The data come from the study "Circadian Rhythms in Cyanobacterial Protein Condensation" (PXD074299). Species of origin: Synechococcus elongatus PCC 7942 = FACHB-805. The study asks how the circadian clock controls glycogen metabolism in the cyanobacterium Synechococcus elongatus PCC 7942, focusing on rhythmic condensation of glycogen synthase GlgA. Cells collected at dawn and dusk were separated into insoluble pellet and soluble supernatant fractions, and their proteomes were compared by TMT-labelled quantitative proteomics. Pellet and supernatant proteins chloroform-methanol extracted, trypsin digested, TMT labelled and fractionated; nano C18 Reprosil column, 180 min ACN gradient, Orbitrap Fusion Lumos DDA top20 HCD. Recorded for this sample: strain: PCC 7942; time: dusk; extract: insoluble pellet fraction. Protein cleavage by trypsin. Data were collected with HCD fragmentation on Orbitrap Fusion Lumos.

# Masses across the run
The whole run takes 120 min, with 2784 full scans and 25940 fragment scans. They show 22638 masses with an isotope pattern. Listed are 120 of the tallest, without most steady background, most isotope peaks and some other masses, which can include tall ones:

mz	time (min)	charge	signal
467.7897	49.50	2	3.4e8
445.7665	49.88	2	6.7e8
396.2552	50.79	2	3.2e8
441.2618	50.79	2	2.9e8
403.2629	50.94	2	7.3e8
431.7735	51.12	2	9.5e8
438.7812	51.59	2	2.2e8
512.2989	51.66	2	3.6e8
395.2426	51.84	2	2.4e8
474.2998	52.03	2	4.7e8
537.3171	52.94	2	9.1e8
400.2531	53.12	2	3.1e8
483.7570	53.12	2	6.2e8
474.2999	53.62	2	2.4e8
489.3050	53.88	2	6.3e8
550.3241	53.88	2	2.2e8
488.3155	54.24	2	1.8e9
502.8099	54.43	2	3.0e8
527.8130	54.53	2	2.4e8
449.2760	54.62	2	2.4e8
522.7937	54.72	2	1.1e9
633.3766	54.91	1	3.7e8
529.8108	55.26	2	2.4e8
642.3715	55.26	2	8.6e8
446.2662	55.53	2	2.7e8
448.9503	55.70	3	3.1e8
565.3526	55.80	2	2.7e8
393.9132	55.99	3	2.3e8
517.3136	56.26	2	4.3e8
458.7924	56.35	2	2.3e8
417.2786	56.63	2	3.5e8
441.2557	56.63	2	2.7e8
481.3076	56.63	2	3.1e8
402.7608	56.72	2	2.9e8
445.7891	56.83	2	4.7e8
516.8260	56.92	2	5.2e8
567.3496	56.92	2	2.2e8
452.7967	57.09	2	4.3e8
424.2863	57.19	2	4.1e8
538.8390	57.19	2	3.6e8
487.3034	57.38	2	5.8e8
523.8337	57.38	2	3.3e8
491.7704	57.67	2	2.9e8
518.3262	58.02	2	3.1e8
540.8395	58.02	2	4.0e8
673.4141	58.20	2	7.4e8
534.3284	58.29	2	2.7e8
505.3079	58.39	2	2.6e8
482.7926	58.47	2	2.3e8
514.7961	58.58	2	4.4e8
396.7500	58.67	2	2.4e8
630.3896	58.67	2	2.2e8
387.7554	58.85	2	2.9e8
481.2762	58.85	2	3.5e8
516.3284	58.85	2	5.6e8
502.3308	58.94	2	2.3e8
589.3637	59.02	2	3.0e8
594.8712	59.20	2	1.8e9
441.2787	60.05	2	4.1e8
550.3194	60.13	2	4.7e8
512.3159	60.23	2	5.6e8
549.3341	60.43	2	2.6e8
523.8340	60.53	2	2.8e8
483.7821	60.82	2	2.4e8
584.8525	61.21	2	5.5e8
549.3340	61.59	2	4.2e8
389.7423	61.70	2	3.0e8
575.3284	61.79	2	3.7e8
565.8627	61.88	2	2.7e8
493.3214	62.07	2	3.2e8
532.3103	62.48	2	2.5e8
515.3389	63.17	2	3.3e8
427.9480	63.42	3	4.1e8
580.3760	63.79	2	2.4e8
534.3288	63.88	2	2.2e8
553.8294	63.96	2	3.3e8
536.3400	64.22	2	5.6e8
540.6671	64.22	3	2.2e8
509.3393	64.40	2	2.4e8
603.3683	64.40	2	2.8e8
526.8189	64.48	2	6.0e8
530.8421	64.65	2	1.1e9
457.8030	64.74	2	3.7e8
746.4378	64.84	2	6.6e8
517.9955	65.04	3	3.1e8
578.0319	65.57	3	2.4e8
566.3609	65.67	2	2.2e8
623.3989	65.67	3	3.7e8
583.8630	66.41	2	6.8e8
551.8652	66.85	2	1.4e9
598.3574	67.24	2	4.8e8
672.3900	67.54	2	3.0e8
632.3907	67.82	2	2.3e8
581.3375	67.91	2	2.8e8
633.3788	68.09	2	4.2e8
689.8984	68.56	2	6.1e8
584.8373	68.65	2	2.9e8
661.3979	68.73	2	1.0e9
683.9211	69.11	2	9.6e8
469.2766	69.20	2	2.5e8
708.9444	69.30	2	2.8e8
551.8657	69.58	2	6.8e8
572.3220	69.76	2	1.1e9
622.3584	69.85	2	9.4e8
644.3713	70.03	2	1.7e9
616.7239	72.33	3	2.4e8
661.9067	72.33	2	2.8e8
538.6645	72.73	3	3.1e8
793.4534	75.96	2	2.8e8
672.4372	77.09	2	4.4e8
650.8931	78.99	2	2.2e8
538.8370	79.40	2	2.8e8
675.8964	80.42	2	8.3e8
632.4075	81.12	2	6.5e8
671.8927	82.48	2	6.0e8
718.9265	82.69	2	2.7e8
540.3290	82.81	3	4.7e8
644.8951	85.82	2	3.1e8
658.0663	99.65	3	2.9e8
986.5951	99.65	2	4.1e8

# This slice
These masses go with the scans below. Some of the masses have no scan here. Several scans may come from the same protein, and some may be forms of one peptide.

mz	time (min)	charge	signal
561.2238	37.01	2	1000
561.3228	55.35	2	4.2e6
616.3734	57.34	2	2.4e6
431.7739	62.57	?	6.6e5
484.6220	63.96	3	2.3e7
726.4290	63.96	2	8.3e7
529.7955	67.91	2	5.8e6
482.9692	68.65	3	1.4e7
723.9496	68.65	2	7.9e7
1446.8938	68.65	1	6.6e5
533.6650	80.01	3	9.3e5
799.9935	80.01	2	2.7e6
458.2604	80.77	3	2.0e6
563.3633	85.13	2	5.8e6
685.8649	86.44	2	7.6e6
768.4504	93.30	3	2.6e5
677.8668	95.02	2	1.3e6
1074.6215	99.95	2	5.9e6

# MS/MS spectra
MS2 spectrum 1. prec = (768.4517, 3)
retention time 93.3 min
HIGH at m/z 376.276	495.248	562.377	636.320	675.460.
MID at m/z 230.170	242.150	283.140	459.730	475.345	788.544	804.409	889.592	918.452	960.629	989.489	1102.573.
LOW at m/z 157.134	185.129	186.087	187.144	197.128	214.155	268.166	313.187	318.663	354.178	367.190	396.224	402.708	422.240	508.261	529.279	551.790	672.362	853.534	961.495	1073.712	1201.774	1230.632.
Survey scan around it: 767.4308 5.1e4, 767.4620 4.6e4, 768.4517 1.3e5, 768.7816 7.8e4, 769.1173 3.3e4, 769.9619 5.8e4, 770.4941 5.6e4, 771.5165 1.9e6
Match: [+229.1629]-DYQPANAIQLATLLSVK[+229.1629]
Posterior probability: 99%
From: Biotin synthase (bioB, Q31R68)
Ion assignments: internal AI-CO at 157.134, internal AI at 185.129, internal AN at 186.087, internal IQ-CO at 214.155, cleaved tag at 230.170, internal IQ at 242.150, internal PAN at 283.140, internal AIQ at 313.187, internal PANA at 354.178, y(1) at 376.276, y(2) at 475.345, b(2) at 508.261, y(3) at 562.377, b(3) at 636.320, y(4) at 675.460, y(5) at 788.544, b(5) at 804.409, y(6) at 889.592, b(6) at 918.452, y(7) at 960.629, a(7) at 961.495, b(7) at 989.489, y(8) at 1073.712, b(8) at 1102.573, y(9) at 1201.774, b(9) at 1230.632

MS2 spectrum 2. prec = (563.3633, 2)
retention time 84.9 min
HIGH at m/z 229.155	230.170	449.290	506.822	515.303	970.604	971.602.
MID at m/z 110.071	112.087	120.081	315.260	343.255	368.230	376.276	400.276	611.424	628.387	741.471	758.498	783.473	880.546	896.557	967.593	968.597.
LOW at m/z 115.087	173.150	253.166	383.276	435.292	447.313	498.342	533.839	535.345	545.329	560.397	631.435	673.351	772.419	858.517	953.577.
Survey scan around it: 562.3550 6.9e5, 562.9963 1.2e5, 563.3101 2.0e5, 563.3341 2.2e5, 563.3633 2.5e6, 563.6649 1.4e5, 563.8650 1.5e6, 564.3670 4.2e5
Match: [+229.1629]-LGDILRPL
Posterior probability: 99%
From: Photosystem II reaction center protein H (psbH, Q31RR2)
Ion assignments: Imm-R-NH3 at 112.087, y(2) at 229.155, cleaved tag at 230.170, a(1) at 315.260, b(1) at 343.255, y(3)-NH3 at 368.230, internal ILR at 383.276, b(2) at 400.276, b(6)^2 at 449.290, y(4) at 498.342, b(3) at 515.303, y(5) at 611.424, b(4) at 628.387, b(5) at 741.471, y(7) at 783.473, b(6)-NH3 at 880.546

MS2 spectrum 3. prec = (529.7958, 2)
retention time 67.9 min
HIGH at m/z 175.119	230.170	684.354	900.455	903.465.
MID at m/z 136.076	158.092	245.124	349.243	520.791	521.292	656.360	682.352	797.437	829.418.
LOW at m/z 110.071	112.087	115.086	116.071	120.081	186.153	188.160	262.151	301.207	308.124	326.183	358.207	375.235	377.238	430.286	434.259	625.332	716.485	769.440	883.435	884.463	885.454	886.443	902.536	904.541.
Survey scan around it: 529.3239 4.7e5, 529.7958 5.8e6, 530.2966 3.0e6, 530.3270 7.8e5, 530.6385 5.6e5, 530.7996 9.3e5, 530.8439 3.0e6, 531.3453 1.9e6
Match: [+229.1629]-FGSYLSR
Posterior probability: 99%
From: Glycerophosphoryl diester phosphodiesterase membrane domain-containing protein (Synpcc7942_0383, Q31RA4)
Ion assignments: Imm-R-NH3 at 112.087, Imm-F at 120.081, Imm-Y at 136.076, y(1)-NH3 at 158.092, y(1) at 175.119, cleaved tag at 230.170, y(2)-NH3 at 245.124, y(2) at 262.151, internal GSY at 308.124, a(1) at 349.243, y(3)-NH3 at 358.207, y(3) at 375.235, b(1) at 377.238, b(2) at 434.259, p-H2O^2 at 520.791, b(3) at 521.292, y(5) at 625.332, a(4) at 656.360, y(6) at 682.352, b(4) at 684.354, a(5) at 769.440, b(5) at 797.437, b(6) at 884.463, b(6)+i at 885.454, b(6)+2i at 886.443

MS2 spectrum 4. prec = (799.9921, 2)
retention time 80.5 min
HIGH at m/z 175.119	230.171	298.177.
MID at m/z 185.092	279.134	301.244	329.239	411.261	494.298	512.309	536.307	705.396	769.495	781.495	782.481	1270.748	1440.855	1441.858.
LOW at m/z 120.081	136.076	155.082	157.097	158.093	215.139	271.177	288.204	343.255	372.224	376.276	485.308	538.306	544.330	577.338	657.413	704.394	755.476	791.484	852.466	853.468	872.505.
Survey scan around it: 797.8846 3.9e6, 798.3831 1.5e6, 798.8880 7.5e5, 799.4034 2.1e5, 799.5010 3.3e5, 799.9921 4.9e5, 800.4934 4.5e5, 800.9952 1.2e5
Match: [+229.1629]-VSQLTNLQVLVR
Posterior probability: 85%
From: DevB (devB, Q8KPS8)
Ion assignments: y(1)-NH3 at 158.093, y(1) at 175.119, cleaved tag at 230.171, a(1) at 301.244, b(1) at 329.239, b(3) at 544.330, b(4) at 657.413, p-NH3^2 at 791.484, b(6) at 872.505, y(11) at 1270.748

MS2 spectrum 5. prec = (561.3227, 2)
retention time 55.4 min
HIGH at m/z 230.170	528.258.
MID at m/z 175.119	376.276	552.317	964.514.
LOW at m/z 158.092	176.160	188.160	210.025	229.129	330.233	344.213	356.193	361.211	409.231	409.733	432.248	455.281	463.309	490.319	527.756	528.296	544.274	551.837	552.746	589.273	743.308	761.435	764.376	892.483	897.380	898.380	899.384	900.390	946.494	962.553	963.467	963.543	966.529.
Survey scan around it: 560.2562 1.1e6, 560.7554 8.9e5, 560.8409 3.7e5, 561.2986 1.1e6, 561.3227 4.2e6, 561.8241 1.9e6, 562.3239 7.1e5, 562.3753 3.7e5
Match: no peptide assigned

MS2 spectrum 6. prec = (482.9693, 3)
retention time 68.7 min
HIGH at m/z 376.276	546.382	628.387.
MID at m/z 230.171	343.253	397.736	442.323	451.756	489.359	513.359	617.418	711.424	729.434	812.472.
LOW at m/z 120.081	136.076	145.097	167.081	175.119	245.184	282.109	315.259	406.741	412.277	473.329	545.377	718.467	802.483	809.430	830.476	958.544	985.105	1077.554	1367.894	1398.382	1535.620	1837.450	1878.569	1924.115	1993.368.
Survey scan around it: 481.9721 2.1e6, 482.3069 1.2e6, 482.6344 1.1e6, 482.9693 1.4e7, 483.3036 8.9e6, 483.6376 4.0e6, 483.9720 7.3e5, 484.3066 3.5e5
Match: [+229.1629]-LVADTTAGLK[+229.1629]
Posterior probability: 99%
From: Serine--glyoxylate transaminase (Synpcc7942_0191, Q31RU6)
Ion assignments: cleaved tag at 230.171, y(2)^2 at 245.184, a(1) at 315.259, b(1) at 343.253, y(1) at 376.276, b(2) at 442.323, y(2) at 489.359, b(3) at 513.359, y(3) at 546.382, y(4) at 617.418, b(4) at 628.387, b(5)-H2O at 711.424, y(5) at 718.467, b(5) at 729.434, y(6)-NH3 at 802.483, b(6)-H2O at 812.472, b(6) at 830.476, b(8) at 958.544

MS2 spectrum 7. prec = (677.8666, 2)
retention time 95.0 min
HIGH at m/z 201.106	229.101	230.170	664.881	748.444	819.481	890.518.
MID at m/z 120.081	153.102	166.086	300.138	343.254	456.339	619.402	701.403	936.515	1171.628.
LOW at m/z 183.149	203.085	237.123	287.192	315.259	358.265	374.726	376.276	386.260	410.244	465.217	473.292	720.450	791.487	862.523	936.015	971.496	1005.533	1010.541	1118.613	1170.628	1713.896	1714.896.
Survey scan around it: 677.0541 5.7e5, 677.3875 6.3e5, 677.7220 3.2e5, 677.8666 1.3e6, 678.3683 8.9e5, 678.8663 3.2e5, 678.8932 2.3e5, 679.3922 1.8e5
Match: [+229.1629]-LLYEAAPMAF
Posterior probability: 99%
From: Fructose-1,6-bisphosphatase class 1 (fbp, Q59943)
Ion assignments: Imm-F at 120.081, y(1) at 166.086, internal PM-CO at 201.106, internal MA at 203.085, internal PM at 229.101, cleaved tag at 230.170, y(2) at 237.123, internal APM at 300.138, a(1) at 315.259, b(1) at 343.254, b(2) at 456.339, y(4) at 465.217, b(3) at 619.402, a(4) at 720.450, b(4) at 748.444, a(5) at 791.487, b(5) at 819.481, a(6) at 862.523, b(6) at 890.518, b(8) at 1118.613, b(9)-H2O at 1171.628

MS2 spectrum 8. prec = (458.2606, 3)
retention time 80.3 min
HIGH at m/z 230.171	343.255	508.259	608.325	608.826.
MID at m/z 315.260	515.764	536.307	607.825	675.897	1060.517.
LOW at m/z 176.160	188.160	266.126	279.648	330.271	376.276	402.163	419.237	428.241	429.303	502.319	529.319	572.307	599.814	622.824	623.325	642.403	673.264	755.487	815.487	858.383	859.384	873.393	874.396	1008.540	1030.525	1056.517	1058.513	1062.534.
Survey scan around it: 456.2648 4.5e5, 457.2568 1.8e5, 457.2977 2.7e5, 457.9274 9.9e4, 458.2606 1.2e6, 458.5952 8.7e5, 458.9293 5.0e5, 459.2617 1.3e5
Match: no reliable match

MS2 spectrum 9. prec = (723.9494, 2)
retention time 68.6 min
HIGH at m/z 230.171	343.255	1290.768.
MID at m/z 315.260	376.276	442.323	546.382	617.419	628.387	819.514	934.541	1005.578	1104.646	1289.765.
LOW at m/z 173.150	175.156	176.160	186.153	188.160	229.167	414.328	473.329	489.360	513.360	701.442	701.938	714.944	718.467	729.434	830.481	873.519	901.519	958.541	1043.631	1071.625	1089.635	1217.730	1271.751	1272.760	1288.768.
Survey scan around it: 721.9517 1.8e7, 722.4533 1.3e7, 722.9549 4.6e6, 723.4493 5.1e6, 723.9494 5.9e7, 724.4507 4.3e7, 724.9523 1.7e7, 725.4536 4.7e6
Same neutral mass as scan 6, in a different charge state and at about the same time. Shared peaks include that scan's b(5), b(6), b(8), y(1), y(2), y(3), y(4) and y(5).
Match: [+229.1629]-LVADTTAGLK[+229.1629]
Posterior probability: 99%
From: Serine--glyoxylate transaminase (Synpcc7942_0191, Q31RU6)
Ion assignments: cleaved tag at 230.171, a(1) at 315.260, b(1) at 343.255, y(1) at 376.276, a(2) at 414.328, b(2) at 442.323, y(2) at 489.360, b(3) at 513.360, y(3) at 546.382, y(4) at 617.419, b(4) at 628.387, y(5)-NH3 at 701.442, p-H2O^2 at 714.944, y(5) at 718.467, b(5) at 729.434, y(6) at 819.514, b(6) at 830.481, a(7) at 873.519, b(7) at 901.519, y(7) at 934.541, b(8) at 958.541, y(8) at 1005.578, a(9) at 1043.631, b(9) at 1071.625, y(9) at 1104.646

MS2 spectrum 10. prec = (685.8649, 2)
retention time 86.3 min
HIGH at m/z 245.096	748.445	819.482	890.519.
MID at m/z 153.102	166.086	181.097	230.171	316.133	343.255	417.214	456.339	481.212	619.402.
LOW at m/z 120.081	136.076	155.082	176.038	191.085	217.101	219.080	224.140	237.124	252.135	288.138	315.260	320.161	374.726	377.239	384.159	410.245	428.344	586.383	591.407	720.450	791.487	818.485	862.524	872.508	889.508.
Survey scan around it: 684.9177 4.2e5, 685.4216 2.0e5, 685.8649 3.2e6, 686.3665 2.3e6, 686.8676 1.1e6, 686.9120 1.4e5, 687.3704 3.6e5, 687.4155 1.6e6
Compared with scan 7, this peptide measures about 16.00 Da heavier. The peaks in common include scan 7's b(1), b(2), b(3), b(4), b(5), b(6), y(1) and y(2). Shifted by that mass: that scan's y(4) to 481.212.
Match: [+229.1629]-LLYEAAPM[+15.9949]AF
Posterior probability: 95%
Alternatives: [+229.1629]-LLYEAAP[+15.9949]MAF [5%]
The site of the modification is ambiguous.
From: Fructose-1,6-bisphosphatase class 1 (fbp, Q59943)
Ion assignments for the first candidate: Imm-F at 120.081, Imm-Y at 136.076, y(1) at 166.086, internal M[+15.9949]A-CO at 191.085, internal PM[+15.9949]-CO at 217.101, internal M[+15.9949]A at 219.080, cleaved tag at 230.171, y(2) at 237.124, internal PM[+15.9949] at 245.096, a(1) at 315.260, internal APM[+15.9949] at 316.133, y(3)-CH4SO at 320.161, b(1) at 343.255, y(3) at 384.159, y(4)-CH4SO at 417.214, a(2) at 428.344, b(2) at 456.339, y(4) at 481.212, a(3) at 591.407, b(3) at 619.402, a(4) at 720.450, b(4) at 748.445, a(5) at 791.487, b(5) at 819.482, a(6) at 862.524, b(6)-H2O at 872.508, b(6) at 890.519

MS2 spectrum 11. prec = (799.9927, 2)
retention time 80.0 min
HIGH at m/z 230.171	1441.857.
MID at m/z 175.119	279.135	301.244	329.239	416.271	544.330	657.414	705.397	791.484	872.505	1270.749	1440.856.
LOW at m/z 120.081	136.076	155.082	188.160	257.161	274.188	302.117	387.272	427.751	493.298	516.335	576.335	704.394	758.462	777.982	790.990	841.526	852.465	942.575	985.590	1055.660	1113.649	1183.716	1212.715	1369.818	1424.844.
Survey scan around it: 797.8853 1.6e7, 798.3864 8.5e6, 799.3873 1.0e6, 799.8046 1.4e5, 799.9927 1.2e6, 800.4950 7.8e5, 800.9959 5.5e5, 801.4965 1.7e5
The same precursor as scan 4. The peaks in common include that scan's b(1), b(3), b(4), b(6), y(1) and y(11).
Match: [+229.1629]-VSQLTNLQVLVR
Posterior probability: 99%
From: DevB (devB, Q8KPS8)
Ion assignments: y(1) at 175.119, cleaved tag at 230.171, y(2)-NH3 at 257.161, y(2) at 274.188, a(1) at 301.244, b(1) at 329.239, y(3) at 387.272, b(2) at 416.271, a(3) at 516.335, b(3) at 544.330, b(4) at 657.414, b(5) at 758.462, p-H2O^2 at 790.990, p-NH3^2 at 791.484, y(7) at 841.526, b(6) at 872.505, y(8) at 942.575, b(7) at 985.590, y(9) at 1055.660, b(8) at 1113.649, y(10) at 1183.716, b(9) at 1212.715, y(11) at 1270.749

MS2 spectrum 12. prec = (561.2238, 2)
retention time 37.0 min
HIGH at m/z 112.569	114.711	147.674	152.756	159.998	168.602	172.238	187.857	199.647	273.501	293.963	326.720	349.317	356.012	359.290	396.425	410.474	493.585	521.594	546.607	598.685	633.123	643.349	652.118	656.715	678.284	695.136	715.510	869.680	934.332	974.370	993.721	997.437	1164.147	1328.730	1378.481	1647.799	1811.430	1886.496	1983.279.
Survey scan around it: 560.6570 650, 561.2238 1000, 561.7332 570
Match: none found

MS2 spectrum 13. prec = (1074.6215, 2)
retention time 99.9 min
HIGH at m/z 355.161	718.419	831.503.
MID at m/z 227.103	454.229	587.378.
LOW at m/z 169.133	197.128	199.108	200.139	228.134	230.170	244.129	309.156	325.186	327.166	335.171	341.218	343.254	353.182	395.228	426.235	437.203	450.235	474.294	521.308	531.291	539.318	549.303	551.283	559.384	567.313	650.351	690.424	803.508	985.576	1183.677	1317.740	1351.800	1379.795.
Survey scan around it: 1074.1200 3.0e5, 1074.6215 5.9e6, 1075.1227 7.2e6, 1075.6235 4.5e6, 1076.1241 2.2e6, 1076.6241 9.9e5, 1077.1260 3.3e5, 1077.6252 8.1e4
Match: [+229.1629]-LMLMIPGPTPVPEQVLLA
Posterior probability: 90%
From: Serine--glyoxylate transaminase (Synpcc7942_0191, Q31RU6)
Ion assignments: internal PV-CO at 169.133, internal PV at 197.128, internal PT at 199.108, internal QV-CO at 200.139, internal PE at 227.103, internal QV at 228.134, cleaved tag at 230.170, internal QVL at 341.218, b(1) at 343.254, internal PGPT at 353.182, internal PEQ at 355.161, internal PTPV at 395.228, internal PGPTP at 450.235, internal VPEQ at 454.229, b(2) at 474.294, internal PGPTPV at 549.303, internal PVPEQ at 551.283, a(3) at 559.384, internal PEQVL at 567.313, b(3) at 587.378, internal PVPEQV at 650.351, a(4) at 690.424, b(4) at 718.419, a(5) at 803.508, b(5) at 831.503, b(7) at 985.576, b(9) at 1183.677, y(13) at 1317.740, a(11) at 1351.800, b(11) at 1379.795

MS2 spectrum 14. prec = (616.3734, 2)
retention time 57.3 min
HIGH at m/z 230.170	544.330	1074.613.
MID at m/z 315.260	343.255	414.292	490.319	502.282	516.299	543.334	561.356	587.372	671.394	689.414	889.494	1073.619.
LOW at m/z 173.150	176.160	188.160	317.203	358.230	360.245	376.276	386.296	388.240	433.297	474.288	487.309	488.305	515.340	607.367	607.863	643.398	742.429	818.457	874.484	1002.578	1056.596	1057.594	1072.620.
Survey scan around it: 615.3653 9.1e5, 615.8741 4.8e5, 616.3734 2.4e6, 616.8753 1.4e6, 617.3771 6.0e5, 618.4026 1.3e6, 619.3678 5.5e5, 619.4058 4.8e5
Match: [+229.1629]-LAEQAGGK[+229.1629]
Posterior probability: 99%
From: Fructose-1,6-bisphosphatase class 1 (fbp, Q59943)
Ion assignments: cleaved tag at 230.170, a(1) at 315.260, b(1) at 343.255, y(1) at 376.276, a(2) at 386.296, b(2) at 414.292, y(2) at 433.297, y(3) at 490.319, a(3) at 515.340, b(3) at 543.334, y(4)-NH3 at 544.330, y(4) at 561.356, p-H2O^2 at 607.367, p-NH3^2 at 607.863, a(4) at 643.398, b(4) at 671.394, y(5) at 689.414, b(5) at 742.429, y(6) at 818.457, y(7) at 889.494

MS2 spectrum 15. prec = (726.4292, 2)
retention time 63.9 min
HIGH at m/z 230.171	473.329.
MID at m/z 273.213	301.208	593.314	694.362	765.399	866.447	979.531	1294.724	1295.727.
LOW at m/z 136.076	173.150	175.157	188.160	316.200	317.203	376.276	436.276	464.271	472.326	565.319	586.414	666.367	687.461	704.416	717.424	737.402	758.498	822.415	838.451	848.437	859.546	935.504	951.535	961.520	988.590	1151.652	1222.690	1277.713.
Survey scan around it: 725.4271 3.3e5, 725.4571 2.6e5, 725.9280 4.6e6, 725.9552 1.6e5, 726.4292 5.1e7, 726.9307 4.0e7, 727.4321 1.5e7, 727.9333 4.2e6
Match: [+229.1629]-AYETATLPK[+229.1629]
Posterior probability: 99%
From: Serine--glyoxylate transaminase (Synpcc7942_0191, Q31RU6)
Ion assignments: Imm-Y at 136.076, cleaved tag at 230.171, a(1) at 273.213, b(1) at 301.208, y(1) at 376.276, a(2) at 436.276, b(2) at 464.271, y(2) at 473.329, a(3) at 565.319, y(3) at 586.414, b(3) at 593.314, a(4) at 666.367, y(4) at 687.461, b(4) at 694.362, p-H2O^2 at 717.424, a(5) at 737.402, y(5) at 758.498, b(5) at 765.399, a(6) at 838.451, b(6)-H2O at 848.437, y(6) at 859.546, b(6) at 866.447, a(7) at 951.535, b(7)-H2O at 961.520, b(7) at 979.531, y(7) at 988.590, y(8) at 1151.652

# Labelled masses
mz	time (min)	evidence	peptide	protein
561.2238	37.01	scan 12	unknown	-
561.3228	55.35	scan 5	unknown	-
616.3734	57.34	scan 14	[+229.1629]-LAEQAGGK[+229.1629]	fbp
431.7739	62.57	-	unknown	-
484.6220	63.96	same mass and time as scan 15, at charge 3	[+229.1629]-AYETATLPK[+229.1629]	Serine--glyoxylate transaminase (Q31RU6)
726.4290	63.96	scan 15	[+229.1629]-AYETATLPK[+229.1629]	Serine--glyoxylate transaminase (Q31RU6)
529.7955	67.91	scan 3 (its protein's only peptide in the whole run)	[+229.1629]-FGSYLSR	Glycerophosphoryl diester phosphodiesterase membrane domain-containing protein (Q31RA4) (rests on one peptide)
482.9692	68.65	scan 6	[+229.1629]-LVADTTAGLK[+229.1629]	Serine--glyoxylate transaminase (Q31RU6)
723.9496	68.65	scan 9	[+229.1629]-LVADTTAGLK[+229.1629]	Serine--glyoxylate transaminase (Q31RU6)
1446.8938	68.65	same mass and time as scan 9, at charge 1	[+229.1629]-LVADTTAGLK[+229.1629]	Serine--glyoxylate transaminase (Q31RU6)
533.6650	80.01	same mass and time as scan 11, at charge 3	[+229.1629]-VSQLTNLQVLVR	devB
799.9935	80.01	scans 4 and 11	[+229.1629]-VSQLTNLQVLVR	devB
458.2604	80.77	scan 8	unknown	-
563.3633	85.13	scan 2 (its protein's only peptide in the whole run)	[+229.1629]-LGDILRPL	psbH (rests on one peptide)
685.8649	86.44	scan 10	[+229.1629]-LLYEAAPM[+15.9949]AF (site uncertain)	fbp
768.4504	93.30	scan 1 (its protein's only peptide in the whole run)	[+229.1629]-DYQPANAIQLATLLSVK[+229.1629]	bioB (rests on one peptide)
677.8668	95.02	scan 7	[+229.1629]-LLYEAAPMAF	fbp
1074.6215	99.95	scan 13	[+229.1629]-LMLMIPGPTPVPEQVLLA	Serine--glyoxylate transaminase (Q31RU6)

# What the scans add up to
- Scans 6, 9, 13 and 15: 3 peptides of Serine--glyoxylate transaminase (Synpcc7942_0191, Q31RU6). These scans cover residues 5-22, 38-47 and 213-221 of its 382 residues.
- Scans 7, 10 and 14: 2 peptides of Fructose-1,6-bisphosphatase class 1 (fbp, Q59943). These scans cover residues 285-302 of its 344 residues.